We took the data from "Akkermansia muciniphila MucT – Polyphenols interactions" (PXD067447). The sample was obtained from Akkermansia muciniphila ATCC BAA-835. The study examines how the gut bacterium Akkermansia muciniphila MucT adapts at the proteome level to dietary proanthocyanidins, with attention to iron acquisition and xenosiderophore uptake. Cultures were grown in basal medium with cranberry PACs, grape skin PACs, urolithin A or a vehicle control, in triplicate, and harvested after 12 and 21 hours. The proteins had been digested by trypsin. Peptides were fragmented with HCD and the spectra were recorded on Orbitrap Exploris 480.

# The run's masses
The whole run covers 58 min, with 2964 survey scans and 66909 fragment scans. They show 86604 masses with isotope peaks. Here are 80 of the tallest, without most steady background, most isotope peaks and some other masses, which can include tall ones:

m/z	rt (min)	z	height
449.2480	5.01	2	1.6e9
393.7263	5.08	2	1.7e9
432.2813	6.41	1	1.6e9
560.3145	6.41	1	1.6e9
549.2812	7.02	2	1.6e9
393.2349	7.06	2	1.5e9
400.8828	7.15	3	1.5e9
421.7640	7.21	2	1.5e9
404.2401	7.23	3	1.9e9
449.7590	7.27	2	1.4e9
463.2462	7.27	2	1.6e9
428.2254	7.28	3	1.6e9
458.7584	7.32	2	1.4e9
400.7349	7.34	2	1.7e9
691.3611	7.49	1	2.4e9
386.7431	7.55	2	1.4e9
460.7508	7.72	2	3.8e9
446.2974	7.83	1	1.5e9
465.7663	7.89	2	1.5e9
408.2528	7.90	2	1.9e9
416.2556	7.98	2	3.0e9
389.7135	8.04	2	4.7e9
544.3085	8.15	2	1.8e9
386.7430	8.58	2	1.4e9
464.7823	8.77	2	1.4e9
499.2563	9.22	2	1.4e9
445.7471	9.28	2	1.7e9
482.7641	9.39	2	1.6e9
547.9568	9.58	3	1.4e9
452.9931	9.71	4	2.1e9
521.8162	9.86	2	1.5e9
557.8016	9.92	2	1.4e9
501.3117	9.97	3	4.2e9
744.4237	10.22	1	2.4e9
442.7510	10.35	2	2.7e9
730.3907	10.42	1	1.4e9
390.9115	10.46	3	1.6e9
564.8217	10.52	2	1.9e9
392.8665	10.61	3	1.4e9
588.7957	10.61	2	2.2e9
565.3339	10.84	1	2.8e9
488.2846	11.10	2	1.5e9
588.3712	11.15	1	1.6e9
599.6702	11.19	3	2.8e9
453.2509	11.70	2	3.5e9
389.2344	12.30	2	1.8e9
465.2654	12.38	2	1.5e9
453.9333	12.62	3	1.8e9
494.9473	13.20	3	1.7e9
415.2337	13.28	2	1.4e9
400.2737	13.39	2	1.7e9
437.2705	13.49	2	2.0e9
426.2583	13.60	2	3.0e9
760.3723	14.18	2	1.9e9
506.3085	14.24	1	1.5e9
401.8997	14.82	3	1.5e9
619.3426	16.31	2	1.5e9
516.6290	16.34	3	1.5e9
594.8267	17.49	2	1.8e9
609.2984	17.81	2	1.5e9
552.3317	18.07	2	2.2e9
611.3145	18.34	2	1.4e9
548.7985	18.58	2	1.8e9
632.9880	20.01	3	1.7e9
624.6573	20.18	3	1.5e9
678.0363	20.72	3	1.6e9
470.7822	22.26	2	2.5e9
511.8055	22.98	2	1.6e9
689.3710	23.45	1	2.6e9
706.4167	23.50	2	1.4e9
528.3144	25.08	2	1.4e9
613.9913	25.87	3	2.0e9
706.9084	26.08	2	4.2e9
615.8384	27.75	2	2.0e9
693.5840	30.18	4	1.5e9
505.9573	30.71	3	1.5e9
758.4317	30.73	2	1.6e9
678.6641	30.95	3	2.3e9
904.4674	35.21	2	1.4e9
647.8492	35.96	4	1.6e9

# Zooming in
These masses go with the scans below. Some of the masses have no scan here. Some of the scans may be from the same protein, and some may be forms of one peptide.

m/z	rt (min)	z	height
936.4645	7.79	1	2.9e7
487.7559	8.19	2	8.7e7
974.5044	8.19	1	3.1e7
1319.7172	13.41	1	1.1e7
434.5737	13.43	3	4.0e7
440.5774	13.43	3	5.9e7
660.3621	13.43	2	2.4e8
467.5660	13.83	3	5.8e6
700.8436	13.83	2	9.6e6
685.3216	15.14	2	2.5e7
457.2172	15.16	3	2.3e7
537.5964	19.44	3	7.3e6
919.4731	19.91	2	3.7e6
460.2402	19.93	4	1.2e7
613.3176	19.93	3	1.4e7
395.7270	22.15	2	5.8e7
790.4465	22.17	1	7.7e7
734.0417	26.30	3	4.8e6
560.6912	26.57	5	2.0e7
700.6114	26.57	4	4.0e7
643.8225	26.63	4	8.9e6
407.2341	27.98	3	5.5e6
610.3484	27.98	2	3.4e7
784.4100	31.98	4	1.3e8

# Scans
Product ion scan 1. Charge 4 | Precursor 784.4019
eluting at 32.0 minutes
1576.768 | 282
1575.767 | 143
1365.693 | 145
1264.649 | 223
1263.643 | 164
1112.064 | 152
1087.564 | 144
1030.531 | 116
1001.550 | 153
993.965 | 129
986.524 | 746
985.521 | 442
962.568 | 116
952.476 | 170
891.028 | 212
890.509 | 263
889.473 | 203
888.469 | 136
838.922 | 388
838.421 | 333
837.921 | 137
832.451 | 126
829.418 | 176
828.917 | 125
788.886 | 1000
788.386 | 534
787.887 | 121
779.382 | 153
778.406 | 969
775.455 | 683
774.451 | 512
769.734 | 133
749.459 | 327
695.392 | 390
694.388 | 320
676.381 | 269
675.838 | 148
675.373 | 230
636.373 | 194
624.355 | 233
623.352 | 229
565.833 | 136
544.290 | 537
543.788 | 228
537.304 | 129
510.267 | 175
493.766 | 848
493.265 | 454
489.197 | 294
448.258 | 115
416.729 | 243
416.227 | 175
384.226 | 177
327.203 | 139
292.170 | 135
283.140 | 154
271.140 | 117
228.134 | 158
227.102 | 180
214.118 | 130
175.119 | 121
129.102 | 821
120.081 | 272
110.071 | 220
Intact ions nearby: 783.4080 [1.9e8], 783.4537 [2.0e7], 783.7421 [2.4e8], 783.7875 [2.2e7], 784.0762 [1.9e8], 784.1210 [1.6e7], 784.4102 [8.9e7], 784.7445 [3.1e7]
Assignments: y4 = 537.30, y5 = 636.37, y6 = 749.46, y8 = 962.57, y10^2+ = 565.83, b2 = 214.12, y1-H2O = 129.10, y13-H2O^2+ = 694.39, b8-H2O = 829.42, b18-H2O^2+ = 993.97, Imm-F = 120.08
Proposed sequence: VNYKADGVTYDREAFSSTPANVLVLNYK (0.60) / another sequence or form (0.40)
Protein: Glycosyl hydrolase (Amuc_1120, B2UR61), if the peptide is right
Looks chimeric with: KYGVNIVPEFDTPGHALSFTR, 3+, precursor 783.41. Ions: y1 = 175.12, b4 = 448.26, y4 = 510.27, y5 = 623.35, b7 = 774.45, y8 = 888.47, y9 = 985.52

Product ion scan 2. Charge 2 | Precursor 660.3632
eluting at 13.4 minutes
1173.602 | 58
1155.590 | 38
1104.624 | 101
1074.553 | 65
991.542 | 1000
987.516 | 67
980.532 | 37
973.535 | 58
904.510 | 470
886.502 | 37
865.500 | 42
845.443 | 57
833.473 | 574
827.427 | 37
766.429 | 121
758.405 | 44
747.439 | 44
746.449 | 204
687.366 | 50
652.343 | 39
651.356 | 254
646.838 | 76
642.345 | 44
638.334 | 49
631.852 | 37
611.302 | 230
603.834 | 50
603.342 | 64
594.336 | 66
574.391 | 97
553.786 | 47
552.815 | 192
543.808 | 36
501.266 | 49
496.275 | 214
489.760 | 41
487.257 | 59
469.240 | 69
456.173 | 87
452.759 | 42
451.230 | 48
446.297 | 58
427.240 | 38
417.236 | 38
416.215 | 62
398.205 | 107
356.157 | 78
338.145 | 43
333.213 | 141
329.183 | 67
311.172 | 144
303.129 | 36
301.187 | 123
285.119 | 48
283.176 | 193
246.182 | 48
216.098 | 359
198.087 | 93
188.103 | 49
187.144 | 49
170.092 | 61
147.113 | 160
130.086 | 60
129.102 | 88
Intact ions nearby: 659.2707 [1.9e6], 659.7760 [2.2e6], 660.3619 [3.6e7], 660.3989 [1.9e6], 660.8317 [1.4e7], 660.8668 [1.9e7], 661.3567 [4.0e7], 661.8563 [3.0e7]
Assignments: y1 = 147.11, y2 = 246.18, y3 = 333.21, y4 = 446.30, y5 = 574.39, y7 = 746.45, y8 = 833.47, y8^2+ = 417.24, y9 = 904.51, y9^2+ = 452.76, y10 = 991.54, y10^2+ = 496.28, y11 = 1104.62, y11^2+ = 552.82, y12^2+ = 603.34, y13^2+ = 631.85, b3 = 216.10, b4 = 329.18, b5 = 416.22, b6 = 487.26, b11 = 987.52, b12 = 1074.55, b13 = 1173.60, y1-H2O = 129.10, y1-NH3 = 130.09, y9-H2O = 886.50, y10-H2O = 973.54, y11-H2O^2+ = 543.81, y12-H2O^2+ = 594.34, b3-H2O = 198.09, b4-H2O = 311.17, b5-H2O = 398.21, b6-H2O = 469.24, b13-H2O = 1155.59, a3 = 188.10, a4 = 301.19, prec-H2O^2+ = 651.36, internal-SASG = 303.13
Proposed sequence: GGTLSASGDKISVK (0.99)
Protein: Glycosyl hydrolase (Amuc_1120, B2UR61)

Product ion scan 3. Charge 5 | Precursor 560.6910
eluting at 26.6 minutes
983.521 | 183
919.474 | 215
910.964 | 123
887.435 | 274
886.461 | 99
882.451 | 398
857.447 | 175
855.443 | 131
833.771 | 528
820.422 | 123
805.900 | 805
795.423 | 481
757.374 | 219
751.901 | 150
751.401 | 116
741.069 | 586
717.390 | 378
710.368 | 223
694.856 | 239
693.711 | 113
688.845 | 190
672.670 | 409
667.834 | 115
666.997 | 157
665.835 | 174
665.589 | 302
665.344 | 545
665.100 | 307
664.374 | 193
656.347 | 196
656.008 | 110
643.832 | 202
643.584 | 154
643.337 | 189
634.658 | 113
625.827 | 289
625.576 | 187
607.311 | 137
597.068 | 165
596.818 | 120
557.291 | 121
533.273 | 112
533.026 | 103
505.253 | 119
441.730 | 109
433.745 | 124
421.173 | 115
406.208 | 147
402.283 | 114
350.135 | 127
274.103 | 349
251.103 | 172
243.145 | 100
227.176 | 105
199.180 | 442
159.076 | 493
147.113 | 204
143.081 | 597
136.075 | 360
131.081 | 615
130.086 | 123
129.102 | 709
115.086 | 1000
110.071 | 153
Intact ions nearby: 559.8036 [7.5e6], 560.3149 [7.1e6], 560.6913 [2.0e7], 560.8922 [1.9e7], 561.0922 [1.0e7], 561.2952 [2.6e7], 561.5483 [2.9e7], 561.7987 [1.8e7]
Assignments: y1 = 147.11, y3 = 402.28, y5 = 664.37, y6 = 795.42, y7 = 882.45, y7^2+ = 441.73, y11^2+ = 694.86, y12^2+ = 751.40, y14^2+ = 855.44, y15^2+ = 919.47, y16^2+ = 983.52, y16^3+ = 656.01, y17^3+ = 693.71, y18^3+ = 717.39, y19^3+ = 741.07, y21^3+ = 833.77, y22^3+ = 857.45, y23^3+ = 886.46, b2 = 143.08, y1-H2O = 129.10, y1-NH3 = 130.09, y15-NH3^2+ = 910.96, a2 = 115.09, prec-NH3^5+ = 557.29, internal-AS-CO = 131.08, internal-AS = 159.08, internal-SAD = 274.10, internal-ADY = 350.14, internal-ADYA = 421.17, Imm-H = 110.07, Imm-Y = 136.08, y16^3+ iso1 = 656.35, y12^2+ iso1 = 751.90
Proposed sequence: AASADYAALKQAHISQYKSMFDRVK (0.99)
Protein: Glycosyl hydrolase (Amuc_1120, B2UR61)

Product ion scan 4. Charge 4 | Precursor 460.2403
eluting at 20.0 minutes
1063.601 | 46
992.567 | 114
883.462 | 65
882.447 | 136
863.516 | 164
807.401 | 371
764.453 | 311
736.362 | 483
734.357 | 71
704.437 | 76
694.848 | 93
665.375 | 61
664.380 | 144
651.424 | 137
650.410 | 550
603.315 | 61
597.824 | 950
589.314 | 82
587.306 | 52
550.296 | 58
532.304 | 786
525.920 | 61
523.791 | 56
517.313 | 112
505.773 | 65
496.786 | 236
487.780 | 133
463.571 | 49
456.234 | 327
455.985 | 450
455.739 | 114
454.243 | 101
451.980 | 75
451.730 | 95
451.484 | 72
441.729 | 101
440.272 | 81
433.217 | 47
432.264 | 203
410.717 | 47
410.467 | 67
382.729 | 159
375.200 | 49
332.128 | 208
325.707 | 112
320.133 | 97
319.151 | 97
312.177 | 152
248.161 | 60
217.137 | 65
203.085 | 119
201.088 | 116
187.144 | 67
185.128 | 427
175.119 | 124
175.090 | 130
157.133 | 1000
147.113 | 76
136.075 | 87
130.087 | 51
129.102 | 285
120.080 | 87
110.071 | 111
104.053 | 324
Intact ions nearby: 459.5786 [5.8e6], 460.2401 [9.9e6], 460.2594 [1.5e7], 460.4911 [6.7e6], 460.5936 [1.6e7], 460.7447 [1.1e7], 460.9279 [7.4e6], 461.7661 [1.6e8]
Against scan 3, this peptide measures about 961.49 Da lighter. Shared peaks include scan 3's y1, y5, y7, y7^2+ and y11^2+.
Assignments: y1 = 147.11, y4 = 517.31, y5 = 664.38, y7 = 882.45, y7^2+ = 441.73, y8^2+ = 505.77, y9^2+ = 587.31, y11^2+ = 694.85, y11^3+ = 463.57, y13^4+ = 410.47, y1-H2O = 129.10, y1-NH3 = 130.09, b3-H2O = 319.15, b3-NH3 = 320.13, b4-NH3 = 433.22, prec-H2O^4+ = 455.74, prec-NH3^4+ = 455.99, Imm-M = 104.05, Imm-H = 110.07, Imm-F = 120.08, Imm-Y = 136.08, y13^4+ iso1 = 410.72, prec-NH3^4+ iso1 = 456.23
Proposed sequence: QAHISQYKSMFDRVK (0.99)
Protein: Glycosyl hydrolase (Amuc_1120, B2UR61)

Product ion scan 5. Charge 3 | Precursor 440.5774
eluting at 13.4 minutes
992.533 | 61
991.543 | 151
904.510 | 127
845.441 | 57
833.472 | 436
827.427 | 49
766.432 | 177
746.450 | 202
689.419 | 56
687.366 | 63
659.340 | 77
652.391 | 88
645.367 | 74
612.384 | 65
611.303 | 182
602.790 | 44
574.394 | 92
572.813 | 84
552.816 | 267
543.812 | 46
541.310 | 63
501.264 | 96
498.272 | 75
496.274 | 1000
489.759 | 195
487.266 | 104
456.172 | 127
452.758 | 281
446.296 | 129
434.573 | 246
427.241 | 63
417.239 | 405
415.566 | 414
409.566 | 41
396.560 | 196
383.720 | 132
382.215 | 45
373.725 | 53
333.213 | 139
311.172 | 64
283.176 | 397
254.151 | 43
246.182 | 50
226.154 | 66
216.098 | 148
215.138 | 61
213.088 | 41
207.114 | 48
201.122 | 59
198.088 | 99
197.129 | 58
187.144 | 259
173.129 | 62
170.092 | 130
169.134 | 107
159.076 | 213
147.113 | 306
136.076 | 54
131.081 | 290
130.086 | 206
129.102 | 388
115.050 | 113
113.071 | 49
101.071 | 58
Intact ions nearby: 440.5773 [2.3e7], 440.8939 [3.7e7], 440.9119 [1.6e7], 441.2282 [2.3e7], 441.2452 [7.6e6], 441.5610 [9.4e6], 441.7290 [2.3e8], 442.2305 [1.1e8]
Same neutral mass as scan 2, in a different charge state and at about the same time. The peaks in common include that scan's y5, y8, y8^2+, y9, y9^2+, y10, y10^2+ and y11^2+.
Assignments: y1 = 147.11, y2 = 246.18, y3 = 333.21, y4 = 446.30, y5 = 574.39, y6 = 689.42, y7^2+ = 373.73, y8 = 833.47, y8^2+ = 417.24, y9 = 904.51, y9^2+ = 452.76, y10 = 991.54, y10^2+ = 496.27, y11^2+ = 552.82, b2 = 115.05, b3 = 216.10, y1-H2O = 129.10, y1-NH3 = 130.09, y4-NH3^2+ = 215.14, y10-H2O^2+ = 487.27, y11-H2O^2+ = 543.81, b3-H2O = 198.09, b4-H2O = 311.17, prec-H2O^3+ = 434.57, internal-GT-CO = 131.08, internal-GT = 159.08, internal-LS-CO = 173.13, internal-LS = 201.12
Proposed sequence: GGTLSASGDKISVK (0.99)
Protein: Glycosyl hydrolase (Amuc_1120, B2UR61)

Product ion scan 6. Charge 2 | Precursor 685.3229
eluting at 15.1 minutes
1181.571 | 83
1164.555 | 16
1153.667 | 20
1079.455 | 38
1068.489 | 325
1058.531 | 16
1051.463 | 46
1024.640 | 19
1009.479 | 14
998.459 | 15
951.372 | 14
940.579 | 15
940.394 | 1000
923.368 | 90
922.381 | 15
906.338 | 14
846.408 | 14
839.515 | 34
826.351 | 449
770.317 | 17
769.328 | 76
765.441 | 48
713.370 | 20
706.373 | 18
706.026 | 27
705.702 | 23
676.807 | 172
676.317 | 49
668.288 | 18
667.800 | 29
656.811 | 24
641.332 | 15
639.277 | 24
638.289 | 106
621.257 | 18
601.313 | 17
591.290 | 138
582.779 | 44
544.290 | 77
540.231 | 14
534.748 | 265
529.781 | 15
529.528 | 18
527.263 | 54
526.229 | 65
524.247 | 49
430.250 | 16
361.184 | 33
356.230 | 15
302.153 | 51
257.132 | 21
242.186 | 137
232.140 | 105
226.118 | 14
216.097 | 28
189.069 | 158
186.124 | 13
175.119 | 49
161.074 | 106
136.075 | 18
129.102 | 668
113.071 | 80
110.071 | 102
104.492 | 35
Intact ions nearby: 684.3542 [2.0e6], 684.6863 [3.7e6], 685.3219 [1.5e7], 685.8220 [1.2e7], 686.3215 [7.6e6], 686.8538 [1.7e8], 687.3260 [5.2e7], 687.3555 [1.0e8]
Assignments: y1 = 175.12, y2 = 232.14, y3 = 361.18, y4 = 524.25, y5 = 638.29, y6 = 769.33, y7 = 826.35, y8 = 940.39, y9 = 1068.49, y9^2+ = 534.75, y10 = 1181.57, y10^2+ = 591.29, y11^2+ = 656.81, b2 = 189.07, b3 = 302.15, b4 = 430.25, b5 = 544.29, b6 = 601.31, y5-NH3 = 621.26, y8-H2O = 922.38, y8-NH3 = 923.37, y9-NH3 = 1051.46, y10-NH3 = 1164.56, y10-NH3^2+ = 582.78, b5-NH3 = 527.26, a2 = 161.07, prec-H2O^2+ = 676.32, prec-NH3^2+ = 676.81, internal-LK = 242.19, internal-LKN = 356.23, Imm-Y = 136.08
Proposed sequence: GMLKNGMNYEGR (0.99)
Protein: Glycosyl hydrolase (Amuc_1120, B2UR61)

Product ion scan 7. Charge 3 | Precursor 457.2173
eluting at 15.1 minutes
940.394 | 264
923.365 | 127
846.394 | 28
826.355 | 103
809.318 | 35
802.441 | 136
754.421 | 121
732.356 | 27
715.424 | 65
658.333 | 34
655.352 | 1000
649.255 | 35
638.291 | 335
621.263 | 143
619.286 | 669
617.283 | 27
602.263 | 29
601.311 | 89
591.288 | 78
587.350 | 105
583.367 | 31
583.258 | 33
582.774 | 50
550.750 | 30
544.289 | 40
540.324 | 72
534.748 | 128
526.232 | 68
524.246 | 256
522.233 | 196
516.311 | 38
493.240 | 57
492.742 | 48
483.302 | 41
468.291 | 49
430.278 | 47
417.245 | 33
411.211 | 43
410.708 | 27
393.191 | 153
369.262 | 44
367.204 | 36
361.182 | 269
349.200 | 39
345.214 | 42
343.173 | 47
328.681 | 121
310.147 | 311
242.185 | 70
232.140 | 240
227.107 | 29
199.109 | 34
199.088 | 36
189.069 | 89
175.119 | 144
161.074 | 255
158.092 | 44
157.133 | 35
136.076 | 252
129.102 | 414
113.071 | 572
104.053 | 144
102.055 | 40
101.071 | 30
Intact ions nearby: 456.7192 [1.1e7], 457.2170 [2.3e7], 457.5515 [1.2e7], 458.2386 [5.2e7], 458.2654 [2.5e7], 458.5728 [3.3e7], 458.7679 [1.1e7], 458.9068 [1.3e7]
Same neutral mass as scan 6, at another charge and at about the same time. Shared peaks include that scan's y2, y3, y4, y5, y7, y8, y9^2+ and y10^2+.
Assignments: y1 = 175.12, y2 = 232.14, y3 = 361.18, y4 = 524.25, y5 = 638.29, y7 = 826.36, y8 = 940.39, y9^2+ = 534.75, y10^2+ = 591.29, b2 = 189.07, b5 = 544.29, b6 = 601.31, b7 = 732.36, b8 = 846.39, y1-NH3 = 158.09, y3-H2O = 343.17, y5-NH3 = 621.26, y7-NH3 = 809.32, y8-NH3 = 923.37, y9-NH3^2+ = 526.23, y10-NH3^2+ = 582.77, a2 = 161.07, Imm-E = 102.06, Imm-M = 104.05, Imm-Y = 136.08
Proposed sequence: GMLKNGMNYEGR (0.99)
Protein: Glycosyl hydrolase (Amuc_1120, B2UR61)

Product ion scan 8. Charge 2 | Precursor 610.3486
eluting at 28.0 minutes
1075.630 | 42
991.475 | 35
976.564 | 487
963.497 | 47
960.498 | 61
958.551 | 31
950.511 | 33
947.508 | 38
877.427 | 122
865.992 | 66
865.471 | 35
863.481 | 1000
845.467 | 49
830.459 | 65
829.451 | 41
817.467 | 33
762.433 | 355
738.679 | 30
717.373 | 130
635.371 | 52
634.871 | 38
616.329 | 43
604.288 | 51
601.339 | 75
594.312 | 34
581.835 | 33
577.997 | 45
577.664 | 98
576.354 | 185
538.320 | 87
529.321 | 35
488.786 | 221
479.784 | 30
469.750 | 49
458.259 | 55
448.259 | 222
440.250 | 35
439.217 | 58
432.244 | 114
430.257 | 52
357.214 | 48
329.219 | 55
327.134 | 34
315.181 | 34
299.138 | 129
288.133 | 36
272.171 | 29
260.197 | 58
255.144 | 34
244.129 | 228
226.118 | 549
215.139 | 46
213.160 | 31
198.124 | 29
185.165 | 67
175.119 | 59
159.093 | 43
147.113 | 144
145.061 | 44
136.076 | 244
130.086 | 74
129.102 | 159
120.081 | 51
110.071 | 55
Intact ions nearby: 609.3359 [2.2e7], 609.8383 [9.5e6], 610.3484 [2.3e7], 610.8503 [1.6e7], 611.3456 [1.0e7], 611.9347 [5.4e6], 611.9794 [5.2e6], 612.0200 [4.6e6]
Assignments: y1 = 147.11, y2 = 260.20, y4 = 448.26, y5 = 576.35, y6 = 762.43, y7 = 863.48, y7^2+ = 432.24, y8 = 976.56, y8^2+ = 488.79, y9 = 1075.63, y9^2+ = 538.32, y10^2+ = 581.84, b2 = 145.06, b3 = 244.13, b4 = 357.21, b5 = 458.26, b8 = 829.45, b9 = 960.50, y1-H2O = 129.10, y1-NH3 = 130.09, y7-H2O = 845.47, y8-H2O = 958.55, y8-H2O^2+ = 479.78, b3-H2O = 226.12, b5-H2O = 440.25, a4 = 329.22, prec-H2O^2+ = 601.34, internal-VI-CO = 185.17, internal-VI = 213.16, internal-IT = 215.14, internal-TW = 288.13, internal-WK = 315.18, Imm-W = 159.09
Proposed sequence: GSVITWKGMLK (0.99)
Protein: Glycosyl hydrolase (Amuc_1120, B2UR61)

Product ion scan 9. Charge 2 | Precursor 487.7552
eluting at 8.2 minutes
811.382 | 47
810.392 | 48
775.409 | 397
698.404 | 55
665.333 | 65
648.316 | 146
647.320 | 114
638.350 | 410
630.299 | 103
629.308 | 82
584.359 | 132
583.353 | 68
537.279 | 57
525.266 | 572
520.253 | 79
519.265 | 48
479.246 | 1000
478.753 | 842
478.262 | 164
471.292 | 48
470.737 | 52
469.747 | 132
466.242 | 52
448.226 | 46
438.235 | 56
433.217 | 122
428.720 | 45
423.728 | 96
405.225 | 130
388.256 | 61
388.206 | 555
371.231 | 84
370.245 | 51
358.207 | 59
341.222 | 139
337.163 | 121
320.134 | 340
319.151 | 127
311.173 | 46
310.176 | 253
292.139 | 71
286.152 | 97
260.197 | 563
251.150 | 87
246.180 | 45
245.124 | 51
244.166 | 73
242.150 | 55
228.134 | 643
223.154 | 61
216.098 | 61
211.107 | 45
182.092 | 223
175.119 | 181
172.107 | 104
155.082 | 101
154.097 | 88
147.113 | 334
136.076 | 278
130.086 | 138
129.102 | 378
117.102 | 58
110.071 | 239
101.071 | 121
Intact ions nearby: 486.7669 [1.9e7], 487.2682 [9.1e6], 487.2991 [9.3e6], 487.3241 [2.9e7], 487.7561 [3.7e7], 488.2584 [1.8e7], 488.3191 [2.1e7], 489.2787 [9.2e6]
Assignments: y1 = 147.11, y2 = 310.18, y3 = 438.24, y4 = 525.27, y5 = 638.35, y6 = 775.41, y6^2+ = 388.21, y7^2+ = 423.73, b3 = 337.16, b5 = 537.28, b6 = 665.33, y1-H2O = 129.10, y1-NH3 = 130.09, b2-H2O = 182.09, b3-H2O = 319.15, b3-NH3 = 320.13, b4-NH3 = 433.22, b5-H2O = 519.27, b5-NH3 = 520.25, b6-H2O = 647.32, b6-NH3 = 648.32, b7-H2O = 810.39, b7-NH3 = 811.38, a1 = 101.07, a2 = 172.11, prec-H2O^2+ = 478.75, prec-NH3^2+ = 479.25, internal-SQ = 216.10, internal-HI-CO = 223.15, internal-HI = 251.15, internal-HISQ = 466.24, Imm-H = 110.07, Imm-Y = 136.08
Proposed sequence: QAHISQYK (0.99)
Protein: Glycosyl hydrolase (Amuc_1120, B2UR61)

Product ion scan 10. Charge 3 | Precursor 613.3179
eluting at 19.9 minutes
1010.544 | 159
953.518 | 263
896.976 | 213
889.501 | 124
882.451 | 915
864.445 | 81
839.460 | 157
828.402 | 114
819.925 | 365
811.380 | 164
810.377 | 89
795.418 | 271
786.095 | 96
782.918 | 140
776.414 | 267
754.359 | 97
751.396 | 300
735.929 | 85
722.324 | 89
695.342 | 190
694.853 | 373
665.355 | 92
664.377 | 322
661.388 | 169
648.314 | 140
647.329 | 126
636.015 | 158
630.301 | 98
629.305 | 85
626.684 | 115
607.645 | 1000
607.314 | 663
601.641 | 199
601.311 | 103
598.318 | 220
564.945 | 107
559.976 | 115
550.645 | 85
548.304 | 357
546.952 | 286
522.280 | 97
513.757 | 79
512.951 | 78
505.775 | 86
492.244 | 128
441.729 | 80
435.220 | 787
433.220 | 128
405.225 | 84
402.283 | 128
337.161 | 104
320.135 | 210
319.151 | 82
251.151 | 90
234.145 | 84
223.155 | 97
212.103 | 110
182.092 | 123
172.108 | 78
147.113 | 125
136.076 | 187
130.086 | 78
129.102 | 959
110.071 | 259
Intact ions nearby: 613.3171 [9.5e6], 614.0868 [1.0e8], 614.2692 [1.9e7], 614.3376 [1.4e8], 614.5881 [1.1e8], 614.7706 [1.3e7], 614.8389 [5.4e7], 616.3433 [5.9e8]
The same neutral mass as scan 4, at another charge and at about the same time. Recurring here: scan 4's y1, y5, y7, y7^2+, y8^2+ and y11^2+.
Assignments: y1 = 147.11, y3 = 402.28, y5 = 664.38, y6 = 795.42, y7 = 882.45, y7^2+ = 441.73, y8 = 1010.54, y8^2+ = 505.78, y11^2+ = 694.85, y12^2+ = 751.40, y13^2+ = 819.93, y13^3+ = 546.95, b3 = 337.16, b7 = 828.40, y1-H2O = 129.10, y1-NH3 = 130.09, y7-H2O = 864.45, b2-H2O = 182.09, b3-H2O = 319.15, b3-NH3 = 320.14, b4-NH3 = 433.22, b6-H2O = 647.33, b6-NH3 = 648.31, b7-NH3 = 811.38, b9-NH3^2+ = 513.76, a2 = 172.11, prec-H2O^3+ = 607.31, prec-NH3^3+ = 607.65, internal-HI-CO = 223.16, internal-HI = 251.15, internal-ISQY = 492.24, Imm-H = 110.07, Imm-Y = 136.08
Proposed sequence: QAHISQYKSMFDRVK (0.99)
Protein: Glycosyl hydrolase (Amuc_1120, B2UR61)

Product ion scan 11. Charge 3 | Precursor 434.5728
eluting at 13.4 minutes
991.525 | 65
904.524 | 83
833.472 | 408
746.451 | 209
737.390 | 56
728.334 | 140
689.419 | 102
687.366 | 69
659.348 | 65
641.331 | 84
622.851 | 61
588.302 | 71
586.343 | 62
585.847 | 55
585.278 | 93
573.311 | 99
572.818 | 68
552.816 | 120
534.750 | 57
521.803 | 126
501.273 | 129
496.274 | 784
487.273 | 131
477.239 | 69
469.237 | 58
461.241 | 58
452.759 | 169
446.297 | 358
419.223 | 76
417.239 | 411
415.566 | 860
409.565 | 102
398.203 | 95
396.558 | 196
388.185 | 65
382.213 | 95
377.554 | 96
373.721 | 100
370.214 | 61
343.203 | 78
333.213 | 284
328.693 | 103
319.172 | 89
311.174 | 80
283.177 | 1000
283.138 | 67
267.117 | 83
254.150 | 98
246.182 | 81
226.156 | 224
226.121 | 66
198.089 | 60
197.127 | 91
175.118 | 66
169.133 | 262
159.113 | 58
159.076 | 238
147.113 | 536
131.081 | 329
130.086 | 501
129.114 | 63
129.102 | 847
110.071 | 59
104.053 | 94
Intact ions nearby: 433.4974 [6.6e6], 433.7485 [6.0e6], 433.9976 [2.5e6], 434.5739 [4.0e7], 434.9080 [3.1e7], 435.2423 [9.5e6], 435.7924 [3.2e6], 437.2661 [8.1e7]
Compared with scan 5, this peptide measures about 18.01 Da lighter. Recurring here: scan 5's y4, y6, y7^2+, y8, y8^2+, y9^2+, y10^2+ and y11^2+. Moved by the same mass: scan 5's b3 to 198.09.
Assignments: y1 = 147.11, y2 = 246.18, y3 = 333.21, y4 = 446.30, y6 = 689.42, y7 = 746.45, y7^2+ = 373.72, y8 = 833.47, y8^2+ = 417.24, y9^2+ = 452.76, y10^2+ = 496.27, y11^2+ = 552.82, y12^3+ = 396.56, y13^2+ = 622.85, y13^3+ = 415.57, b3 = 198.09, b4 = 311.17, b5 = 398.20, b6 = 469.24, y1-H2O = 129.10, y1-NH3 = 130.09, y10-H2O^2+ = 487.27, a4 = 283.18, internal-SA-CO = 131.08, internal-SA = 159.08, internal-T[-18.0106]L-CO = 169.13, internal-T[-18.0106]L = 197.13, internal-GT[-18.0106]L = 254.15, internal-SGDK = 388.19
Proposed sequence: GGT[-18.0106]LSASGDKISVK (0.85) / another sequence or form (0.15)
Protein: Glycosyl hydrolase (Amuc_1120, B2UR61)

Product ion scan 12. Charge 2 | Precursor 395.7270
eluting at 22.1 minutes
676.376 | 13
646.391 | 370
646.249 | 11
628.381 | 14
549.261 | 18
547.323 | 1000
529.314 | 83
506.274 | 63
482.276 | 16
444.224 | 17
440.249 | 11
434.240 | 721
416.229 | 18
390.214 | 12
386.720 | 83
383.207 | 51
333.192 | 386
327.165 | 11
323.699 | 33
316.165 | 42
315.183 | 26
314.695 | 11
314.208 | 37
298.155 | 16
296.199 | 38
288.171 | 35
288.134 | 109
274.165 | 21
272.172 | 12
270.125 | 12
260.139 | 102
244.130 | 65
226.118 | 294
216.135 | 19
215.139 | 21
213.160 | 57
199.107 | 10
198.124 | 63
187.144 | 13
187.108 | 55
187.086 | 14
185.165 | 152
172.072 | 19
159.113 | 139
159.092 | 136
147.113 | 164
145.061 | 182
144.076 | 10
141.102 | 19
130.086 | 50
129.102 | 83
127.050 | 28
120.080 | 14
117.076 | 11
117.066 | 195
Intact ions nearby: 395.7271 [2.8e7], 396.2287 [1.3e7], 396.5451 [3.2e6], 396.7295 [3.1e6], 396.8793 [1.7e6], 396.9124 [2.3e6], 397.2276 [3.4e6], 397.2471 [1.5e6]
Compared with scan 8, the neutral mass is about 429.24 Da lighter. Recurring here: scan 8's b2, b3 and y1. Moved by the same mass, divided by the ion's charge: scan 8's y6 to 333.19 (y2 here), y7 to 434.24 (y3 here), y8 to 547.32 (y4 here), y8^2+ to 274.17 (y4^2+ here), y9 to 646.39 (y5 here).
Assignments: y1 = 147.11, y2 = 333.19, y3 = 434.24, y4 = 547.32, y4^2+ = 274.17, y5 = 646.39, y5^2+ = 323.70, b2 = 145.06, b3 = 244.13, y1-H2O = 129.10, y1-NH3 = 130.09, y2-NH3 = 316.17, y3-H2O = 416.23, y4-H2O = 529.31, y5-H2O = 628.38, y5-H2O^2+ = 314.70, y5-NH3^2+ = 315.18, b2-H2O = 127.05, b3-H2O = 226.12, b5-H2O = 440.25, a2 = 117.07, a3 = 216.14, prec-H2O^2+ = 386.72, internal-SV-CO = 159.11, internal-VI-CO = 185.17, internal-SV = 187.11, internal-IT-CO = 187.14, internal-VI = 213.16, internal-IT = 215.14, internal-TW-CO = 260.14, internal-TW-H2O = 270.13, internal-TW = 288.13, internal-VIT-H2O = 296.20, internal-VIT = 314.21, Imm-W = 159.09
Proposed sequence: GSVITWK (0.99)
Protein: Glycosyl hydrolase (Amuc_1120, B2UR61)

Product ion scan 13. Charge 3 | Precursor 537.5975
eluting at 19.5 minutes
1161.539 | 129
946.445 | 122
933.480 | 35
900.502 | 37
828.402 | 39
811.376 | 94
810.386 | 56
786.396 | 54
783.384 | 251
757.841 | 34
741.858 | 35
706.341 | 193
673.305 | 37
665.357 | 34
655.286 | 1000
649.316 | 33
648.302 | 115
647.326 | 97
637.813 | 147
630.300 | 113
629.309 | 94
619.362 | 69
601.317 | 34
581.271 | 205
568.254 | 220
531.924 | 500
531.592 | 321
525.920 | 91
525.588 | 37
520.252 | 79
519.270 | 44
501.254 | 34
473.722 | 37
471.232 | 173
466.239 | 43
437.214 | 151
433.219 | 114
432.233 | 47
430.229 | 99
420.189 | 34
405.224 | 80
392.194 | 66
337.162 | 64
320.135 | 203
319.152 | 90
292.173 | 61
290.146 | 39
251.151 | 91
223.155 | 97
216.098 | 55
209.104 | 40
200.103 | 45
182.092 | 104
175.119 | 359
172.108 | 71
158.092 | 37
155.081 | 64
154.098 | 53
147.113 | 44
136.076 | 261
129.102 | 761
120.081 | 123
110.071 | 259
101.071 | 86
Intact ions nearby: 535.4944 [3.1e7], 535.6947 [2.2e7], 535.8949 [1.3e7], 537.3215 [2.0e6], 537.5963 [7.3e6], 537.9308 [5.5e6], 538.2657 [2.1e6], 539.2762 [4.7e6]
Relative to scan 10, the neutral mass is about 227.16 Da lighter. The peaks in common include scan 10's b3 and b7. Shifted by that mass: that scan's y3 to 175.12 (y1 here), y5 to 437.21 (y3 here), y6 to 568.25 (y4 here), y7 to 655.29 (y5 here), y8 to 783.38 (y6 here).
Assignments: y1 = 175.12, y2 = 290.15, y3 = 437.21, y4 = 568.25, y5 = 655.29, y6 = 783.38, y6^2+ = 392.19, y7 = 946.45, y7^2+ = 473.72, y9 = 1161.54, y9^2+ = 581.27, y10^2+ = 637.81, y11^2+ = 706.34, y11^3+ = 471.23, y12^2+ = 741.86, b2 = 200.10, b3 = 337.16, b7 = 828.40, y1-NH3 = 158.09, y3-NH3 = 420.19, b2-H2O = 182.09, b3-H2O = 319.15, b3-NH3 = 320.14, b4-H2O = 432.23, b4-NH3 = 433.22, b5-H2O = 519.27, b5-NH3 = 520.25, b6-H2O = 647.33, b7-H2O = 810.39, b7-NH3 = 811.38, a1 = 101.07, a2 = 172.11, prec-H2O^3+ = 531.59, prec-NH3^3+ = 531.92, internal-AH = 209.10, internal-SQ = 216.10, internal-HI-CO = 223.16, internal-HI = 251.15, internal-HISQ = 466.24, Imm-H = 110.07, Imm-F = 120.08, Imm-Y = 136.08
Proposed sequence: QAHISQYKSMFDR (0.99)
Protein: Glycosyl hydrolase (Amuc_1120, B2UR61)

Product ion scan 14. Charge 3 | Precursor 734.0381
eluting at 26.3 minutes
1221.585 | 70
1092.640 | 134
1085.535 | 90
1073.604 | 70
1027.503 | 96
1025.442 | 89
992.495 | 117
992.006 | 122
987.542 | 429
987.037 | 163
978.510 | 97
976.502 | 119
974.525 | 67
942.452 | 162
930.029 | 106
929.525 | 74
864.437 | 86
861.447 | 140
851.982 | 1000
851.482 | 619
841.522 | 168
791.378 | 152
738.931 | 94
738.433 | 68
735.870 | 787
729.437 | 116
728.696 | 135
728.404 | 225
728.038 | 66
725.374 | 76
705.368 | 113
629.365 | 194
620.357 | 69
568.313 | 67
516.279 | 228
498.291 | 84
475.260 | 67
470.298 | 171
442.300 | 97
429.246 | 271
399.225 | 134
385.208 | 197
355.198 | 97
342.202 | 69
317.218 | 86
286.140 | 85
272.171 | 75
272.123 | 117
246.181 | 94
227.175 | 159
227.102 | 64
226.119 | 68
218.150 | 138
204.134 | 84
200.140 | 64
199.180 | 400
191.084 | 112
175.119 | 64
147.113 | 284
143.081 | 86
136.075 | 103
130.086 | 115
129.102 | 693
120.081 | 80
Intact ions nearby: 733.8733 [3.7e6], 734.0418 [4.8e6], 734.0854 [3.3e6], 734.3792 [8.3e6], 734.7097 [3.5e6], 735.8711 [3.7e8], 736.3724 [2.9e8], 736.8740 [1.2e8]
Assignments: y1 = 147.11, y2 = 218.15, y3 = 317.22, y7 = 791.38, y9 = 976.50, b7 = 864.44, b12^2+ = 705.37, b16^2+ = 942.45, b18^2+ = 1027.50, y1-H2O = 129.10, y1-NH3 = 130.09, y2-H2O = 200.14, a2 = 191.08, prec-H2O^3+ = 728.04, internal-DVA = 286.14, Imm-F = 120.08
Proposed sequence: SMFDRVKVNFGKTEEDVAK (0.90)
Protein: Glycosyl hydrolase (Amuc_1120, B2UR61)
Looks chimeric with: LLDGVPEKSGAYKLVISPQGK, 3+, precursor 733.75. Ions: y2 = 204.13, b2 = 227.18, b3 = 342.20, b4 = 399.23, y4 = 429.25, b5 = 498.29, y5 = 516.28, y6 = 629.37

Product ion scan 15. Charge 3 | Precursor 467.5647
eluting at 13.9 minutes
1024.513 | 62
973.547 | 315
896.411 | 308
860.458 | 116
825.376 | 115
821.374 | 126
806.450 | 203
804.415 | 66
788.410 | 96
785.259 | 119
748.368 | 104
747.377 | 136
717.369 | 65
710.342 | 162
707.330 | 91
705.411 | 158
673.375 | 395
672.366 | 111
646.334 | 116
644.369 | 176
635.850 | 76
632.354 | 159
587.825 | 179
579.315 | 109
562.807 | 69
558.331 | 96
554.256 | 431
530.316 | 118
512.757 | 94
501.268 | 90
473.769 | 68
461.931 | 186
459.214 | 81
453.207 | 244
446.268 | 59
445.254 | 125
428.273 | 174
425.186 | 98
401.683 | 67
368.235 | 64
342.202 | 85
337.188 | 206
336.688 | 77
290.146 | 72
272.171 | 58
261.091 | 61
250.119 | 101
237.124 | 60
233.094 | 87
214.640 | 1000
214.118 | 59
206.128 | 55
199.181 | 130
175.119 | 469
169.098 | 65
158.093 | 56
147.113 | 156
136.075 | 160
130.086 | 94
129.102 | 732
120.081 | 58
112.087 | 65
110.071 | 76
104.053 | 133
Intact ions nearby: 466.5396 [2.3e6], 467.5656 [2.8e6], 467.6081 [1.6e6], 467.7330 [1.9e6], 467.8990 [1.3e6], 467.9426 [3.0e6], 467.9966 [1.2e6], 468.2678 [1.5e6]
Assignments: y1 = 175.12, y2 = 290.15, y3 = 453.21, y4 = 554.26, y6 = 710.34, y7 = 825.38, y8 = 896.41, y9 = 1024.51, y9^2+ = 512.76, b2 = 214.12, b7 = 748.37, y1-NH3 = 158.09, Imm-R-NH3 = 112.09, Imm-Y = 136.08
Proposed sequence: VNYKADGVTYDR (0.99)
Protein: Glycosyl hydrolase (Amuc_1120, B2UR61)

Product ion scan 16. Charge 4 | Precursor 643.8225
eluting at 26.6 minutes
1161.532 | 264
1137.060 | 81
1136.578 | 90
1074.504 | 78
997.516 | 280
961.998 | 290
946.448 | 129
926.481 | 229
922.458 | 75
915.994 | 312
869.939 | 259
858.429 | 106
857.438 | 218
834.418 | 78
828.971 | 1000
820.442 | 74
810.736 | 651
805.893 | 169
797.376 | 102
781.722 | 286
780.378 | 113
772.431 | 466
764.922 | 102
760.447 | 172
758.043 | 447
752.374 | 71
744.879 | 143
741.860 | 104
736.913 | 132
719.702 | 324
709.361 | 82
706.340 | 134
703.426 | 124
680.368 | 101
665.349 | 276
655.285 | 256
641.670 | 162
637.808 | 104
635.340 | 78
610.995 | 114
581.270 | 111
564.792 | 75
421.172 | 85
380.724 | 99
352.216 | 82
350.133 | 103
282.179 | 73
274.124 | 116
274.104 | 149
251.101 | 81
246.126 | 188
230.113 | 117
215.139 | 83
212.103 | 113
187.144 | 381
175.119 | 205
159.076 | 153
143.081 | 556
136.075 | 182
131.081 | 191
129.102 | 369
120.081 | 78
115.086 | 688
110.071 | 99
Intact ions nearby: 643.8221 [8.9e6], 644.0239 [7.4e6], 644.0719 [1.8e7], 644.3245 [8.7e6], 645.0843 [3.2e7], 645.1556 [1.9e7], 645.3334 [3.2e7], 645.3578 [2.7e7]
Compared with scan 3, this peptide measures about 227.16 Da lighter. Shared peaks include that scan's b2. Shifted by that mass, divided by the ion's charge: that scan's y3 to 175.12 (y1 here), y7 to 655.29 (y5 here), y11^2+ to 581.27 (y9^2+ here), y12^2+ to 637.81 (y10^2+ here), y14^2+ to 741.86 (y12^2+ here).
Assignments: y1 = 175.12, y5 = 655.29, y7 = 946.45, y8 = 1074.50, y9 = 1161.53, y9^2+ = 581.27, y10^2+ = 637.81, y11^2+ = 706.34, y12^2+ = 741.86, y13^2+ = 805.89, y14^2+ = 869.94, y15^2+ = 926.48, y16^2+ = 962.00, y16^3+ = 641.67, y17^2+ = 997.52, y17^3+ = 665.35, y18^3+ = 719.70, y19^3+ = 758.04, y20^3+ = 781.72, y21^3+ = 810.74, y22^3+ = 834.42, b2 = 143.08, b3 = 230.11, y13-NH3^2+ = 797.38, b3-H2O = 212.10, a2 = 115.09, internal-AS-CO = 131.08, internal-AS = 159.08, internal-SAD = 274.10, internal-ADY = 350.13, internal-ADYA = 421.17, Imm-H = 110.07, Imm-F = 120.08, Imm-Y = 136.08
Proposed sequence: AASADYAALKQAHISQYKSMFDR (0.99)
Protein: Glycosyl hydrolase (Amuc_1120, B2UR61)

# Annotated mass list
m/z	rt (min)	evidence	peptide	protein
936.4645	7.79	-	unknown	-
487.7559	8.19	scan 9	QAHISQYK	Glycosyl hydrolase (B2UR61)
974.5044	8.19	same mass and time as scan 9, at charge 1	QAHISQYK	Glycosyl hydrolase (B2UR61)
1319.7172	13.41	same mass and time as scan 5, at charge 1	GGTLSASGDKISVK	Glycosyl hydrolase (B2UR61)
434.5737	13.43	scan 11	GGT[-18.0106]LSASGDKISVK	Glycosyl hydrolase (B2UR61)
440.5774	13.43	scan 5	GGTLSASGDKISVK	Glycosyl hydrolase (B2UR61)
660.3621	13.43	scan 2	GGTLSASGDKISVK	Glycosyl hydrolase (B2UR61)
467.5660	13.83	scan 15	VNYKADGVTYDR	Glycosyl hydrolase (B2UR61)
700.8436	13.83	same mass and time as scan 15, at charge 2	VNYKADGVTYDR	Glycosyl hydrolase (B2UR61)
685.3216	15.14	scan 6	GMLKNGMNYEGR	Glycosyl hydrolase (B2UR61)
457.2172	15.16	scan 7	GMLKNGMNYEGR	Glycosyl hydrolase (B2UR61)
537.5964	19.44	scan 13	QAHISQYKSMFDR	Glycosyl hydrolase (B2UR61)
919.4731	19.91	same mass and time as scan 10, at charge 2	QAHISQYKSMFDRVK	Glycosyl hydrolase (B2UR61)
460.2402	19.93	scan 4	QAHISQYKSMFDRVK	Glycosyl hydrolase (B2UR61)
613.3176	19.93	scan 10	QAHISQYKSMFDRVK	Glycosyl hydrolase (B2UR61)
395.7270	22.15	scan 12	GSVITWK	Glycosyl hydrolase (B2UR61)
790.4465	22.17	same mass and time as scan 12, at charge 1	GSVITWK	Glycosyl hydrolase (B2UR61)
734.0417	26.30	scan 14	SMFDRVKVNFGKTEEDVAK	Glycosyl hydrolase (B2UR61)
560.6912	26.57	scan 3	AASADYAALKQAHISQYKSMFDRVK	Glycosyl hydrolase (B2UR61)
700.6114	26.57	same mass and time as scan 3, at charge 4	AASADYAALKQAHISQYKSMFDRVK	Glycosyl hydrolase (B2UR61)
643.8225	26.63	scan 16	AASADYAALKQAHISQYKSMFDR	Glycosyl hydrolase (B2UR61)
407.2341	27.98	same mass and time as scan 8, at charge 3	GSVITWKGMLK	Glycosyl hydrolase (B2UR61)
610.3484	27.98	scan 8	GSVITWKGMLK	Glycosyl hydrolase (B2UR61)
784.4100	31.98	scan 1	VNYKADGVTYDREAFSSTPANVLVLNYK (uncertain)	Glycosyl hydrolase (B2UR61), if the peptide is right

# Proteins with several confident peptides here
- Scans 2, 3, 4, 5, 6, 7, 8, 9, 10, 11, 12, 13, 14, 15 and 16: 11 peptides of Glycosyl hydrolase (Amuc_1120, B2UR61). These scans cover residues 157-168, 209-227, 234-247 and 286-322 of its 796 residues. Scan 1 may belong here too.